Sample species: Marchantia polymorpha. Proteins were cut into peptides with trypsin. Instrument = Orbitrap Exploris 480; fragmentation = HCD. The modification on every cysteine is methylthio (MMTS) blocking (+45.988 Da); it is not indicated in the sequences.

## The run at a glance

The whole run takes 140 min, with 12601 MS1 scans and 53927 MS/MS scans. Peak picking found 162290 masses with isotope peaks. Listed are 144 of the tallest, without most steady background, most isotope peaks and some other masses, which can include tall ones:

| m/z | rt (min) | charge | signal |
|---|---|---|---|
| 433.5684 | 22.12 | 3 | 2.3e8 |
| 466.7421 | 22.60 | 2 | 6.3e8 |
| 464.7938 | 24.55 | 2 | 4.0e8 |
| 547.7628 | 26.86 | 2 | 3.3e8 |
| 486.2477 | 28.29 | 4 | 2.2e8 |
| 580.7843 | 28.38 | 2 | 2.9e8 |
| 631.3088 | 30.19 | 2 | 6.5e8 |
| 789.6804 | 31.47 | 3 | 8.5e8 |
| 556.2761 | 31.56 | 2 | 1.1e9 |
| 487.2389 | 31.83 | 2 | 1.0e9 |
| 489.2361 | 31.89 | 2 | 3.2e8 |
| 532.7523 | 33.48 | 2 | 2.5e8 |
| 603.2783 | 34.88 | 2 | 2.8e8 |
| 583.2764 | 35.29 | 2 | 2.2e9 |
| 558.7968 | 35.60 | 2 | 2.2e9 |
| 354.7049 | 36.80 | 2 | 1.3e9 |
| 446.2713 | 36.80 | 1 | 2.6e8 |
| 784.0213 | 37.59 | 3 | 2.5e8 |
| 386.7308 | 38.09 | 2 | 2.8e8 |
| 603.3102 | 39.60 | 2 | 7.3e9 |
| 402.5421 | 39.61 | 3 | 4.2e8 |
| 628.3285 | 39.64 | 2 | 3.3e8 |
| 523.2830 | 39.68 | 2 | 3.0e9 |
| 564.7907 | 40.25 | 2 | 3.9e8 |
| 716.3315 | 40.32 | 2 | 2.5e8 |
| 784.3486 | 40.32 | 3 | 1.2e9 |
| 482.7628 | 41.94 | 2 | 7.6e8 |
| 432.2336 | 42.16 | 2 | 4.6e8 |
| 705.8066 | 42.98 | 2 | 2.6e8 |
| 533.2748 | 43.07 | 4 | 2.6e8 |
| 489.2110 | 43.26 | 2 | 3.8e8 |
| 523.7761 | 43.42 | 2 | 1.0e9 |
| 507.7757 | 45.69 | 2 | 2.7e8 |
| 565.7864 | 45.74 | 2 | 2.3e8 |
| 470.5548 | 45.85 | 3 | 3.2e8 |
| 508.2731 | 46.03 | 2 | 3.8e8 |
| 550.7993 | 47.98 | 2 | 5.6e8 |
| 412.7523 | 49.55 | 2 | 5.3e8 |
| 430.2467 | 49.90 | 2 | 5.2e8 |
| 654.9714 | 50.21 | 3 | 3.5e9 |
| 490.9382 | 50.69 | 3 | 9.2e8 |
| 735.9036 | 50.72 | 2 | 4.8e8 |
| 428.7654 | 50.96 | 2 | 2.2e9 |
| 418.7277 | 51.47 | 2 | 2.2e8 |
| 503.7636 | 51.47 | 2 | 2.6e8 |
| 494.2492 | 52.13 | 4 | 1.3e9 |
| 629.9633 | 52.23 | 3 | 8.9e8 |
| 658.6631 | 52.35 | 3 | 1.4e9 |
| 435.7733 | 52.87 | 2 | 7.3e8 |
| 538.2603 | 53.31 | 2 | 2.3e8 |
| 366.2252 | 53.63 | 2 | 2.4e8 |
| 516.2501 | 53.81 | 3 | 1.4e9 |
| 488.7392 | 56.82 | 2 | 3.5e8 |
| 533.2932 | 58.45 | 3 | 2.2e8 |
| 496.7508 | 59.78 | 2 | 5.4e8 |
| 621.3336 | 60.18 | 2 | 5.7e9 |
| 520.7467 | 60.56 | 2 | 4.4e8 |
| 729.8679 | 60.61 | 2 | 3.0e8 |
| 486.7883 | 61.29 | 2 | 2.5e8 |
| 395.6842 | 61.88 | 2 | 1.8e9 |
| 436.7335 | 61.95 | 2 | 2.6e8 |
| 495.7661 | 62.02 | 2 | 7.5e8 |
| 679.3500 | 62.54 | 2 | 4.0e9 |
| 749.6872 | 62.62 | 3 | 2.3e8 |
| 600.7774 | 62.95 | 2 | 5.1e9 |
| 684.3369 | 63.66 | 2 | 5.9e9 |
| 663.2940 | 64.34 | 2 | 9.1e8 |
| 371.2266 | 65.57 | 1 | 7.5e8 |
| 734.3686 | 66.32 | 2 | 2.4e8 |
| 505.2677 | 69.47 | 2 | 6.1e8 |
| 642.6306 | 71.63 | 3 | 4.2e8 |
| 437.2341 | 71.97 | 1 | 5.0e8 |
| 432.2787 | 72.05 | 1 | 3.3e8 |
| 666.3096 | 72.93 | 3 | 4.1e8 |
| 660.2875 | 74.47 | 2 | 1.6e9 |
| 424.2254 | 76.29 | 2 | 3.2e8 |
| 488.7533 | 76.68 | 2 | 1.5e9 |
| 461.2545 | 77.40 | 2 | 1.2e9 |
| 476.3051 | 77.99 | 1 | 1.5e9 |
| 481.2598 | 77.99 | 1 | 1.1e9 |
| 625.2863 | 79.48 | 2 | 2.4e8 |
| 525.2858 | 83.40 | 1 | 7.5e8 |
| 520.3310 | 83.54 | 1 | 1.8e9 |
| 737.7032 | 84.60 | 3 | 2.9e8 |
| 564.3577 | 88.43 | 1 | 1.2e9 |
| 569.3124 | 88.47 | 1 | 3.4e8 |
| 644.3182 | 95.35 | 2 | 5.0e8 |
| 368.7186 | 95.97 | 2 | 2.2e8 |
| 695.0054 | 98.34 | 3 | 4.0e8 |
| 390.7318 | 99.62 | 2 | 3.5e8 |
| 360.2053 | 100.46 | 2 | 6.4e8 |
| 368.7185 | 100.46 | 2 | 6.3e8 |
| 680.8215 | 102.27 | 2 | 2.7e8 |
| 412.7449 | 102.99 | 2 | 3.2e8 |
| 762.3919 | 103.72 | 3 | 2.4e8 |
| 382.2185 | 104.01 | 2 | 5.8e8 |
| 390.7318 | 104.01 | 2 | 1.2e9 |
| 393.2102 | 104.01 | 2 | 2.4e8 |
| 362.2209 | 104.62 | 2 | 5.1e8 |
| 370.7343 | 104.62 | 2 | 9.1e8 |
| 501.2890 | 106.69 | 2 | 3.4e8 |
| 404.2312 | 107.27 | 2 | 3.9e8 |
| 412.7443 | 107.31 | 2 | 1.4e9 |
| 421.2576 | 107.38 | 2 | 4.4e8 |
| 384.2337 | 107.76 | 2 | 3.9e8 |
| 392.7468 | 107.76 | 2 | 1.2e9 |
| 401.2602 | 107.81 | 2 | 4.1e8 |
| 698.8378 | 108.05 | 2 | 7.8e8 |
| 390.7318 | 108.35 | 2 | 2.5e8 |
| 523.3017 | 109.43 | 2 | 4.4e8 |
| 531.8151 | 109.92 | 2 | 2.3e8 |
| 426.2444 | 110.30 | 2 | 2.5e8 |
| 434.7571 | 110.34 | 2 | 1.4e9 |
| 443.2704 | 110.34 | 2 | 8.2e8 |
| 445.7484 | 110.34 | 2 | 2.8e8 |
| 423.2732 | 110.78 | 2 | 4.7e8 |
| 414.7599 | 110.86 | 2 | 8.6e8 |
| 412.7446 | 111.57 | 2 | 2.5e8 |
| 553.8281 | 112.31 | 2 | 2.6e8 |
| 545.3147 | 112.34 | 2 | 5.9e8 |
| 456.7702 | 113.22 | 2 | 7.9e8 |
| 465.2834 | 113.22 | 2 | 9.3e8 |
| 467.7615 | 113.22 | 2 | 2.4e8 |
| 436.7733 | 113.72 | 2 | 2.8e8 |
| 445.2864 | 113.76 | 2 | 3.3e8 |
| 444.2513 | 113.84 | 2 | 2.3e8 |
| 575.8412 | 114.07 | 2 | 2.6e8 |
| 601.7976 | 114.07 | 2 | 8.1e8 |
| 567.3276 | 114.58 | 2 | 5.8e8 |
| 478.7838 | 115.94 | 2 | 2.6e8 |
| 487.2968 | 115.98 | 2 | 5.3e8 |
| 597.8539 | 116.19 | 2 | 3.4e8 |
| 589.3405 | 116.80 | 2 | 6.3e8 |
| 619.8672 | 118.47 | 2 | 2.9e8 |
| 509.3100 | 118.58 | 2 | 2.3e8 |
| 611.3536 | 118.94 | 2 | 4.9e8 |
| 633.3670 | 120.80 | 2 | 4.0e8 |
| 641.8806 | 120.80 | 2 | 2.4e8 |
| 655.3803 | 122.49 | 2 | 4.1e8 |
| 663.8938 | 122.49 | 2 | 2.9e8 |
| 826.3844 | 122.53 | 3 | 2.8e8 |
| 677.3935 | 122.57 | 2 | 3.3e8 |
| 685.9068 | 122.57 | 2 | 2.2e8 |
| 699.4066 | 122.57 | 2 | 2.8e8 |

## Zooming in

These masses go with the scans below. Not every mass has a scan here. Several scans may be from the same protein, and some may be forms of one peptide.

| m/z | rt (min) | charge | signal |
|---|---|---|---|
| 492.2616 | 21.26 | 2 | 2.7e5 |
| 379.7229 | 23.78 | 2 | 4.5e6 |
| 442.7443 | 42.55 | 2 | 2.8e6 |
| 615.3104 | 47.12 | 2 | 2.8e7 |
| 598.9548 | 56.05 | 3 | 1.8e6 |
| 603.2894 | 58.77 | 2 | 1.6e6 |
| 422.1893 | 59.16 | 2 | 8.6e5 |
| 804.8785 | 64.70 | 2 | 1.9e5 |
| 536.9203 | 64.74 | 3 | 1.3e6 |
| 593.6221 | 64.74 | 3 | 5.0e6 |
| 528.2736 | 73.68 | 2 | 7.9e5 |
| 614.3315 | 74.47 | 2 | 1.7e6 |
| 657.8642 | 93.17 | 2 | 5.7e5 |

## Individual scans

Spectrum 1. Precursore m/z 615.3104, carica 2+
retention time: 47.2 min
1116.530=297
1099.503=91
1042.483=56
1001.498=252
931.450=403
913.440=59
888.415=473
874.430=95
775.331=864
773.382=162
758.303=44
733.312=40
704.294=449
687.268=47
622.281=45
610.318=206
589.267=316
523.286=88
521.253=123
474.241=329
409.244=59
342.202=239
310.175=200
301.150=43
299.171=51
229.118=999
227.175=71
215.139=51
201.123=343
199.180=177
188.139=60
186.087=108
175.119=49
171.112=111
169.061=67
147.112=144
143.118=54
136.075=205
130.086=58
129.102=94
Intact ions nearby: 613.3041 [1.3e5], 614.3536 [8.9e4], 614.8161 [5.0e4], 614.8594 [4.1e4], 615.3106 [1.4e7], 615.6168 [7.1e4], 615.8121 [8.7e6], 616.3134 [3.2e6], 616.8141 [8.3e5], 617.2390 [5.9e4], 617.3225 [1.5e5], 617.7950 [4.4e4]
Annotation: 931.45 y8+, 1116.53 y10+, 610.32 y5+, 136.08 imm Y, 310.18 y2+, 773.38 y6+, 147.11 y1+, 521.25 y9-H2O++, 171.11 b2+, 874.43 y7+, 129.10 y1-H2O+, 1099.50 y10-NH3+, 523.29 y4+, 913.44 y8-H2O+, 409.24 y3+, 130.09 y1-NH3+, 1042.48 y9-NH3+, 143.12 a2+, 299.17 b3+, 301.15 int(SNV)
Putative peptide: IGQGTYSNVYK (prob. 0.99)
Source protein: Protein kinase domain-containing protein (Mp_3g16650, A0AAF6B1J6)

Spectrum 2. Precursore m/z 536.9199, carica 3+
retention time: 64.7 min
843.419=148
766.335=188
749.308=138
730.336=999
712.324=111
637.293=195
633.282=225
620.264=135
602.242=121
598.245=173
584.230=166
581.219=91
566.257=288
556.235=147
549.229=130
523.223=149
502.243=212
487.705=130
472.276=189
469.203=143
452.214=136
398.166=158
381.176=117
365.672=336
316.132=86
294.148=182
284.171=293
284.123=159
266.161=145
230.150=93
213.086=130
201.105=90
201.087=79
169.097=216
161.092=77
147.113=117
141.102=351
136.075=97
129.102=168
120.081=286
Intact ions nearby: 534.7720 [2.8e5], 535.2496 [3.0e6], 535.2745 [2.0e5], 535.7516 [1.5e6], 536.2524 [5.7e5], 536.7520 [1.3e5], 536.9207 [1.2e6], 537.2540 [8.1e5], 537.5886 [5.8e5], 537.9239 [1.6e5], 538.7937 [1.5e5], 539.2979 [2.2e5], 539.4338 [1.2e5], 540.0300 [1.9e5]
Annotation: 730.34 y6+, 141.10 a2+, 365.67 y6++, 284.17 y2+, 566.26 b6+, 633.28 y5+, 169.10 b2+, 502.24 y4+, 637.29 b7+, 766.34 b8+, 598.25 int(PDANAE), 129.10 y1-H2O+, 584.23 int(PMSMH), 284.12 int(APD), 398.17 int(PDAN), 843.42 y7+, 266.16 y2-H2O+, 469.20 int(PDANA), 749.31 b8-NH3+, 452.21 b5+, 620.26 b7-NH3+, 213.09 int(PD), 549.23 b6-NH3+, 147.11 y1+, 381.18 b4+, 712.32 y6-H2O+, 316.13 int(PMS), 201.09 int(AE)
Putative peptide: PAPDANAELPMSMHK (prob. 0.99)
Source protein: Protein kinase domain-containing protein (Mp_3g16650, A0AAF6B1J6)

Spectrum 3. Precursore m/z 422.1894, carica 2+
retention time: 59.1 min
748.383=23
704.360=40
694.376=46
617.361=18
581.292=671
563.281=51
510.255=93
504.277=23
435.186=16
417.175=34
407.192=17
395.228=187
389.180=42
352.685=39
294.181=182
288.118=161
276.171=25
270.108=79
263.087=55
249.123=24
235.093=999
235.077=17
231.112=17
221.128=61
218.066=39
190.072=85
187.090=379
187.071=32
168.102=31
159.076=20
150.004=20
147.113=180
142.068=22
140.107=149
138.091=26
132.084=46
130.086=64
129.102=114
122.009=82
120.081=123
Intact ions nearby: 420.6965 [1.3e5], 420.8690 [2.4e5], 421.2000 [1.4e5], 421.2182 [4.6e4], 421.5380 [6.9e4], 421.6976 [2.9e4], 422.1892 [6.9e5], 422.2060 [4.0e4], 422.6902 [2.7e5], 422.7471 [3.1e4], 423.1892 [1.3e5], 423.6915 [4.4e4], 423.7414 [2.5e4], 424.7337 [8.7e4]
Annotation: 235.09 a2+, 581.29 y5+, 395.23 y3+, 294.18 y2+, 147.11 y1+, 288.12 int(ADT), 120.08 imm F, 129.10 y1-H2O+, 510.26 y4+, 122.01 a1+, 270.11 int(ADT-H2O), 130.09 y1-NH3+, 221.13 int(TF-CO), 263.09 b2+, 563.28 y5-H2O+, 694.38 y6+, 187.07 int(AD), 276.17 y2-H2O+, 249.12 int(TF), 159.08 int(AD-CO), 231.11 int(TF-H2O), 435.19 int(ADTF)
Putative peptide: CIADTFK (prob. 0.99)
Source protein: Protein kinase domain-containing protein (Mp_3g16650, A0AAF6B1J6)

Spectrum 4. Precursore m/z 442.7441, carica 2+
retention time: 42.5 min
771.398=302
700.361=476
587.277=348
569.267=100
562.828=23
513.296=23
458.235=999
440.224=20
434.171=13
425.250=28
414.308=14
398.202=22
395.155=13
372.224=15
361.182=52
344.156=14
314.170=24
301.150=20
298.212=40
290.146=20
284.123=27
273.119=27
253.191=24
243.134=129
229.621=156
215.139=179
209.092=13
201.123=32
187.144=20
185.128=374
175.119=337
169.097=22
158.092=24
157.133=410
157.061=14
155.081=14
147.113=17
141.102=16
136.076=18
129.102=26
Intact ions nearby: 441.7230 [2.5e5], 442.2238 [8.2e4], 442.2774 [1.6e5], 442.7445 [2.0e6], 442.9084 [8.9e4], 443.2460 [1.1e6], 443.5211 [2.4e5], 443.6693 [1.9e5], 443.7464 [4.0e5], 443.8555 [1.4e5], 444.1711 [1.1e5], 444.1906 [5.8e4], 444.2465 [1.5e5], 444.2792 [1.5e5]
Annotation: 458.24 y4+, 700.36 y6+, 157.13 a2+, 185.13 b2+, 587.28 y5+, 175.12 y1+, 771.40 y7+, 215.14 int(IE-CO), 229.62 y4++, 243.13 int(IE), 569.27 y5-H2O+, 361.18 y3+, 298.21 b3+, 273.12 y2-NH3+, 284.12 int(PAD), 158.09 y1-NH3+, 314.17 int(AIE), 169.10 int(PA), 290.15 y2+, 440.22 y4-H2O+, 141.10 int(PA-CO), 344.16 y3-NH3+
Putative peptide: LAIEPADR (prob. 0.99)
Source protein: Protein kinase domain-containing protein (Mp_3g16650, A0AAF6B1J6)

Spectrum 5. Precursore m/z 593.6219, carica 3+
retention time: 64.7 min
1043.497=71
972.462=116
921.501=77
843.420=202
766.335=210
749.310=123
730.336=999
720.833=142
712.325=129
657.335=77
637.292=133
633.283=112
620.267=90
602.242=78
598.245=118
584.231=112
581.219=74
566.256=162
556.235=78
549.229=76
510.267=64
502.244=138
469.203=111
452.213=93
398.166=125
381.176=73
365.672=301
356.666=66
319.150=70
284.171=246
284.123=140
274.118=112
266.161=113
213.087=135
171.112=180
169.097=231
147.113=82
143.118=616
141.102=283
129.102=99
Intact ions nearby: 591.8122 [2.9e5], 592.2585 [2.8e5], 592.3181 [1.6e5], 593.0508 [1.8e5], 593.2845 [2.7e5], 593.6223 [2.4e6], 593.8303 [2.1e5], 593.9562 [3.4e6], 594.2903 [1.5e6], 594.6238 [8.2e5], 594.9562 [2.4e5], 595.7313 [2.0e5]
Compared with scan 2, the neutral mass is about 170.11 Da heavier. The two peak together, so the shorter may have broken off the longer in the ion source. Shared peaks include scan 2's y1+, y2+, y4+, y5+, y6+, y6++ and y7+.
Annotation: 730.34 y6+, 143.12 a2+, 365.67 y6++, 141.10 int(PA-CO), 284.17 y2+, 169.10 int(PA), 843.42 y7+, 171.11 b2+, 566.26 int(PAPDAN), 720.83 y13++, 284.12 int(APD), 502.24 y4+, 213.09 int(PD), 712.33 y6-H2O+, 398.17 int(PDAN), 598.25 int(PDANAE), 972.46 y8+, 266.16 y2-H2O+, 584.23 int(PMSMH), 633.28 y5+, 469.20 int(PDANA), 129.10 y1-H2O+, 452.21 int(PAPDA), 147.11 y1+, 381.18 int(PAPD), 1043.50 y9+, 356.67 y6-H2O++
Putative peptide: AVPAPDANAELPMSMHK (prob. 0.99)
Source protein: Protein kinase domain-containing protein (Mp_3g16650, A0AAF6B1J6)

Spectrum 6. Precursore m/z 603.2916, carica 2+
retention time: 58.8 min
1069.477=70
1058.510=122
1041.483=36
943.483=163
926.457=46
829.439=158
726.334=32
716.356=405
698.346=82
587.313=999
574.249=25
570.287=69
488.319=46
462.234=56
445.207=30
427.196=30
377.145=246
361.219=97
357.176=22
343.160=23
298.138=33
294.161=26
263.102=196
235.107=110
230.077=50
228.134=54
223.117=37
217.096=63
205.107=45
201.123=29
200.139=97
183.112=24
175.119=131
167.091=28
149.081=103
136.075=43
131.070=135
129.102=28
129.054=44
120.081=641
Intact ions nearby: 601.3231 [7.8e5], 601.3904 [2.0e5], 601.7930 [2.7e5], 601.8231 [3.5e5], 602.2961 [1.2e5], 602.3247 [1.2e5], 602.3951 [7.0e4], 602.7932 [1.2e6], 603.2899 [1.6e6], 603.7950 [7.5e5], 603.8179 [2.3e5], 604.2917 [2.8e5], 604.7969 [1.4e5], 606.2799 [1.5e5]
Annotation: 587.31 y5+, 120.08 imm F, 716.36 y6+, 377.15 b3+, 263.10 b2+, 943.48 y8+, 829.44 y7+, 175.12 y1+, 1058.51 y9+, 235.11 a2+, 361.22 y3+, 200.14 int(NL-CO), 698.35 y6-H2O+, 570.29 y5-NH3+, 228.13 int(NL), 230.08 int(DN), 926.46 y8-NH3+, 1041.48 y9-NH3+, 294.16 y5++, 343.16 int(DNL), 357.18 int(NLE)
Putative peptide: FDNLEPESVR (prob. 0.99)
Source protein: Protein kinase domain-containing protein (Mp_3g16650, A0AAF6B1J6)

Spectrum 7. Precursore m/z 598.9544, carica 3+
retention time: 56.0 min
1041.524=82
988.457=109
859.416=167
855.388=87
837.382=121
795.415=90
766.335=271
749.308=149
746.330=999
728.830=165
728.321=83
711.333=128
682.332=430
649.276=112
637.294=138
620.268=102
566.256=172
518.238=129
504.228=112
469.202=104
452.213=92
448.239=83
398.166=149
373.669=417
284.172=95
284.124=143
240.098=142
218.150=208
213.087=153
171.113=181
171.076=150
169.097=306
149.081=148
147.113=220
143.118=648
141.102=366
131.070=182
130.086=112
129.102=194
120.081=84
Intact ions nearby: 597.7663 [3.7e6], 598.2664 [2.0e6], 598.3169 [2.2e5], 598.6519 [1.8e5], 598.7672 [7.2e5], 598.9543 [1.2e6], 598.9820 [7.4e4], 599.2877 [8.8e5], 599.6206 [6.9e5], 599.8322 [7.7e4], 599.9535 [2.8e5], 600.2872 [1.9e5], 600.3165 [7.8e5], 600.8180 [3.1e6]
Against scan 5, the neutral mass is about 16.00 Da heavier. Recurring here: that scan's b2+, y1+ and y2+. Shifted by that mass, divided by the ion's charge: scan 5's y4+ to 518.24, y5+ to 649.28, y6+ to 746.33, y6++ to 373.67, y7+ to 859.42.
Annotation: 746.33 y6+, 143.12 a2+, 682.33 y6-CH4SO+, 373.67 y6++, 141.10 int(PA-CO), 169.10 int(PA), 147.11 y1+, 129.10 y1-H2O+, 171.11 b2+, 566.26 int(PAPDAN), 859.42 y7+, 728.83 y13++, 213.09 int(PD), 398.17 int(PDAN), 284.12 int(APD), 518.24 y4+, 649.28 y5+, 130.09 y1-NH3+, 988.46 y8+, 469.20 int(PDANA), 284.17 y2+, 452.21 int(PAPDA), 795.42 y7-CH4SO+, 728.32 y6-H2O+
Putative peptide: AVPAPDANAELPMSM[Oxidation]HK (prob. 0.90); alternatively AVPAPDANAELPM[Oxidation]SMHK (prob. 0.05)
Source protein: Protein kinase domain-containing protein (Mp_3g16650, A0AAF6B1J6)

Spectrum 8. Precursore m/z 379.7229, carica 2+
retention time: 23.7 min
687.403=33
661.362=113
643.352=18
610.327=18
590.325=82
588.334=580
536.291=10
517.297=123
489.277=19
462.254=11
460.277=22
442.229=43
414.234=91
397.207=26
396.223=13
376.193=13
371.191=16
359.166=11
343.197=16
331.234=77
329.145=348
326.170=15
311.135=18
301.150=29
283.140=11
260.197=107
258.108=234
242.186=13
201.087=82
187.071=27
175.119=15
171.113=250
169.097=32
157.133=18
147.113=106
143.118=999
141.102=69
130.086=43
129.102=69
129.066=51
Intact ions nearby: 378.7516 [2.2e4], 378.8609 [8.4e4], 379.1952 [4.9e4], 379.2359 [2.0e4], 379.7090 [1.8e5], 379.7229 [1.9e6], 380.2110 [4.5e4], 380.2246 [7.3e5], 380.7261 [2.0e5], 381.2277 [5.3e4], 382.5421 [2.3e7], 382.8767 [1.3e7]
Annotation: 143.12 a2+, 588.33 y6+, 329.15 int(AGEA), 171.11 b2+, 258.11 int(AGE), 517.30 y5+, 260.20 y2+, 147.11 y1+, 201.09 int(EA), 331.23 y3+, 129.10 y1-H2O+, 129.07 int(AG), 130.09 y1-NH3+, 687.40 y7+, 187.07 int(GE), 460.28 y4+, 371.19 int(GEAI), 242.19 y2-H2O+
Putative peptide: AVAGEAIK (prob. 0.99)
Source protein: Protein kinase domain-containing protein (Mp_3g16650, A0AAF6B1J6)

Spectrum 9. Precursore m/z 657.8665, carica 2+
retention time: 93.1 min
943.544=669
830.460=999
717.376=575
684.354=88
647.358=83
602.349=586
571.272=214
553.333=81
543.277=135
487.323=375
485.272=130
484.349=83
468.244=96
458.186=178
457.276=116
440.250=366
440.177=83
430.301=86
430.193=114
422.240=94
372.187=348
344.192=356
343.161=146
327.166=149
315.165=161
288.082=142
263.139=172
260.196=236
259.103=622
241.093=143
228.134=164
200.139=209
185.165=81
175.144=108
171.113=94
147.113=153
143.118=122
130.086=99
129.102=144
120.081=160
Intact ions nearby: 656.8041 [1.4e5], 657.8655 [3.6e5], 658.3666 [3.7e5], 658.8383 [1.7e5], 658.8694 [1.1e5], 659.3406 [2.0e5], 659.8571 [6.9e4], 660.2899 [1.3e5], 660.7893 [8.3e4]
Annotation: 830.46 y8+, 943.54 y9+, 259.10 b3+, 602.35 y6+, 717.38 y7+, 487.32 y5+, 344.19 a4+, 372.19 b4+, 260.20 y2+, 200.14 int(NL-CO), 228.13 int(NL), 315.17 int(SNL), 147.11 y1+, 343.16 int(N[Deamidated]GGI), 129.10 y1-H2O+, 241.09 b3-H2O+, 288.08 int(DN[Deamidated]G), 485.27 b5+, 143.12 int(GI-CO), 457.28 a5+, 130.09 y1-NH3+, 468.24 b5-NH3+, 171.11 int(GI), 430.30 y4+
Putative peptide: GSNLLLDN[Deamidated]GGILK (prob. 0.99)
Source protein: Protein kinase domain-containing protein (Mp_3g16650, A0AAF6B1J6)

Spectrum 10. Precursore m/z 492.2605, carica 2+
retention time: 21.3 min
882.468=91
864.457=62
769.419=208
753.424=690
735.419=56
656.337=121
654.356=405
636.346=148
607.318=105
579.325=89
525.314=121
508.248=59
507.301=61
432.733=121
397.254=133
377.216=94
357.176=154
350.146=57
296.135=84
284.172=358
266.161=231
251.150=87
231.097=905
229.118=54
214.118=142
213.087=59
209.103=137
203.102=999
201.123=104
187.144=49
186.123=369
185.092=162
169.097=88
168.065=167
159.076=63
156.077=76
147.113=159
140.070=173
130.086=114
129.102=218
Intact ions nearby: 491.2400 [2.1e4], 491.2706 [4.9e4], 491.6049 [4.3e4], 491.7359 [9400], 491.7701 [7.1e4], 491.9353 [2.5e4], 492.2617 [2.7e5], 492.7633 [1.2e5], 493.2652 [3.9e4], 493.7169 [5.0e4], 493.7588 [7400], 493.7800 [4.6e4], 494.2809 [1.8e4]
Annotation: 203.10 a2+, 231.10 b2+, 753.42 y6+, 654.36 y5+, 284.17 y2+, 266.16 y2-H2O+, 129.10 y1-H2O+, 147.11 y1+, 357.18 int(VEQ), 636.35 y5-H2O+, 397.25 y3+, 432.73 y7-H2O++, 525.31 y4+, 130.09 y1-NH3+, 201.12 int(EV-CO), 377.22 y6++, 882.47 y7+, 251.15 int(LH), 864.46 y7-H2O+, 507.30 y4-H2O+, 213.09 b2-H2O+, 508.25 int(EQLH), 735.42 y6-H2O+, 229.12 int(EV)
Putative peptide: TEVEQLHK (prob. 0.99)
Source protein: Protein kinase domain-containing protein (Mp_3g16650, A0AAF6B1J6)

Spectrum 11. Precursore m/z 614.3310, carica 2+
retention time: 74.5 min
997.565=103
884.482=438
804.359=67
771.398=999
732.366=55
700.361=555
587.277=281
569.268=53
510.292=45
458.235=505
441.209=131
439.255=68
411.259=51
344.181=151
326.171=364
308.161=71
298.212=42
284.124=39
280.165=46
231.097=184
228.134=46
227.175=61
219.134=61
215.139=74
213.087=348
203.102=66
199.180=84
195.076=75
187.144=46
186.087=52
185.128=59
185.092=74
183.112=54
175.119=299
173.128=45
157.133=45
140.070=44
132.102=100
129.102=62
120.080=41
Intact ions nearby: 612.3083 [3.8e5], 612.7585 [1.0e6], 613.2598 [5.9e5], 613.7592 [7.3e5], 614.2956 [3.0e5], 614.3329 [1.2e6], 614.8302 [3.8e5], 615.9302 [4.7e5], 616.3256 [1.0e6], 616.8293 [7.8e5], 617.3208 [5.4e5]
Relative to scan 4, the neutral mass is about 343.17 Da heavier. The peaks in common include scan 4's y1+, y4+, y5+, y6+ and y7+.
Annotation: 771.40 y7+, 700.36 y6+, 458.24 y4+, 884.48 y8+, 326.17 b3-H2O+, 213.09 b2-H2O+, 175.12 y1+, 587.28 y5+, 231.10 b2+, 344.18 b3+, 441.21 y4-NH3+, 997.57 y9+, 199.18 int(LL-CO), 215.14 int(TL), 439.26 b4-H2O+, 203.10 a2+, 227.18 int(LL), 185.13 int(LA), 569.27 y5-H2O+, 187.14 int(TL-CO), 157.13 int(LA-CO), 510.29 b5-H2O+, 298.21 int(LLA), 284.12 int(PAD)
Putative peptide: ETLLAIEPADR (prob. 0.99)
Source protein: Protein kinase domain-containing protein (Mp_3g16650, A0AAF6B1J6)

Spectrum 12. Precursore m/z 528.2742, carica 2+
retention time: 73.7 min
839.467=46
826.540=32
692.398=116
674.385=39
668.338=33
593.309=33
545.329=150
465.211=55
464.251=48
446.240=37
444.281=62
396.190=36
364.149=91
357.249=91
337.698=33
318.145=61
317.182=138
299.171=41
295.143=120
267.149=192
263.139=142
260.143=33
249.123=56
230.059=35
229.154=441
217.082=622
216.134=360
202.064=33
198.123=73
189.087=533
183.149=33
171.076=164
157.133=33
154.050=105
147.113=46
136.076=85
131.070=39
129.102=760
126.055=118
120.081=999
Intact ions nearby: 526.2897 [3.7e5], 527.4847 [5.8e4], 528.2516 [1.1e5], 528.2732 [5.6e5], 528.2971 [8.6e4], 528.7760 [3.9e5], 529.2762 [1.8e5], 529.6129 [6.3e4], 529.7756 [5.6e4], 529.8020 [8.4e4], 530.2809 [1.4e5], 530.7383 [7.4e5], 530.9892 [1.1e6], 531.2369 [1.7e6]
Annotation: 120.08 imm F, 217.08 b2+, 189.09 a2+, 229.15 y2+, 216.13 int(SK), 267.15 int(FF-CO), 545.33 y5+, 317.18 int(TSK), 295.14 int(FF), 692.40 y6+, 357.25 y3+, 364.15 b3+, 198.12 int(SK-H2O), 444.28 y4+, 249.12 int(FT), 464.25 int(FTSK), 839.47 y7+, 299.17 int(TSK-H2O), 674.39 y6-H2O+, 396.19 int(FFT), 337.70 y6-H2O++
Putative peptide: SEFFTSKPL (prob. 0.99)
Source protein: Protein kinase domain-containing protein (Mp_3g16650, A0AAF6B1J6)

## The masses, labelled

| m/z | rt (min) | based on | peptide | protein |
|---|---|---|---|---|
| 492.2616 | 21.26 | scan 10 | TEVEQLHK | Protein kinase domain-containing protein (A0AAF6B1J6) |
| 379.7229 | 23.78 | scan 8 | AVAGEAIK | Protein kinase domain-containing protein (A0AAF6B1J6) |
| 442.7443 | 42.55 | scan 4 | LAIEPADR | Protein kinase domain-containing protein (A0AAF6B1J6) |
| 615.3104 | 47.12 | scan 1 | IGQGTYSNVYK | Protein kinase domain-containing protein (A0AAF6B1J6) |
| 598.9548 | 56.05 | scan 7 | AVPAPDANAELPMSM[Oxidation]HK (site uncertain) | Protein kinase domain-containing protein (A0AAF6B1J6) |
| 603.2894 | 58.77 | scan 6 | FDNLEPESVR | Protein kinase domain-containing protein (A0AAF6B1J6) |
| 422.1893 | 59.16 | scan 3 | CIADTFK | Protein kinase domain-containing protein (A0AAF6B1J6) |
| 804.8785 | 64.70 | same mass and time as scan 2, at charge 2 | PAPDANAELPMSMHK | Protein kinase domain-containing protein (A0AAF6B1J6) |
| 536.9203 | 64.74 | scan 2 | PAPDANAELPMSMHK | Protein kinase domain-containing protein (A0AAF6B1J6) |
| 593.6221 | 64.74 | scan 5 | AVPAPDANAELPMSMHK | Protein kinase domain-containing protein (A0AAF6B1J6) |
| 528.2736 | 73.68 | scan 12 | SEFFTSKPL | Protein kinase domain-containing protein (A0AAF6B1J6) |
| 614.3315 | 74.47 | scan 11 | ETLLAIEPADR | Protein kinase domain-containing protein (A0AAF6B1J6) |
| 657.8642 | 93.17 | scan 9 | GSNLLLDN[Deamidated]GGILK | Protein kinase domain-containing protein (A0AAF6B1J6) |

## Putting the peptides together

- Scans 1, 2, 3, 4, 5, 6, 7, 8, 9, 10, 11 and 12: 11 peptides of Protein kinase domain-containing protein (Mp_3g16650, A0AAF6B1J6). These scans cover residues 120-127, 143-153, 170-179, 264-276, 342-349, 382-388, 399-409, 418-426 and 479-495 of its 848 residues.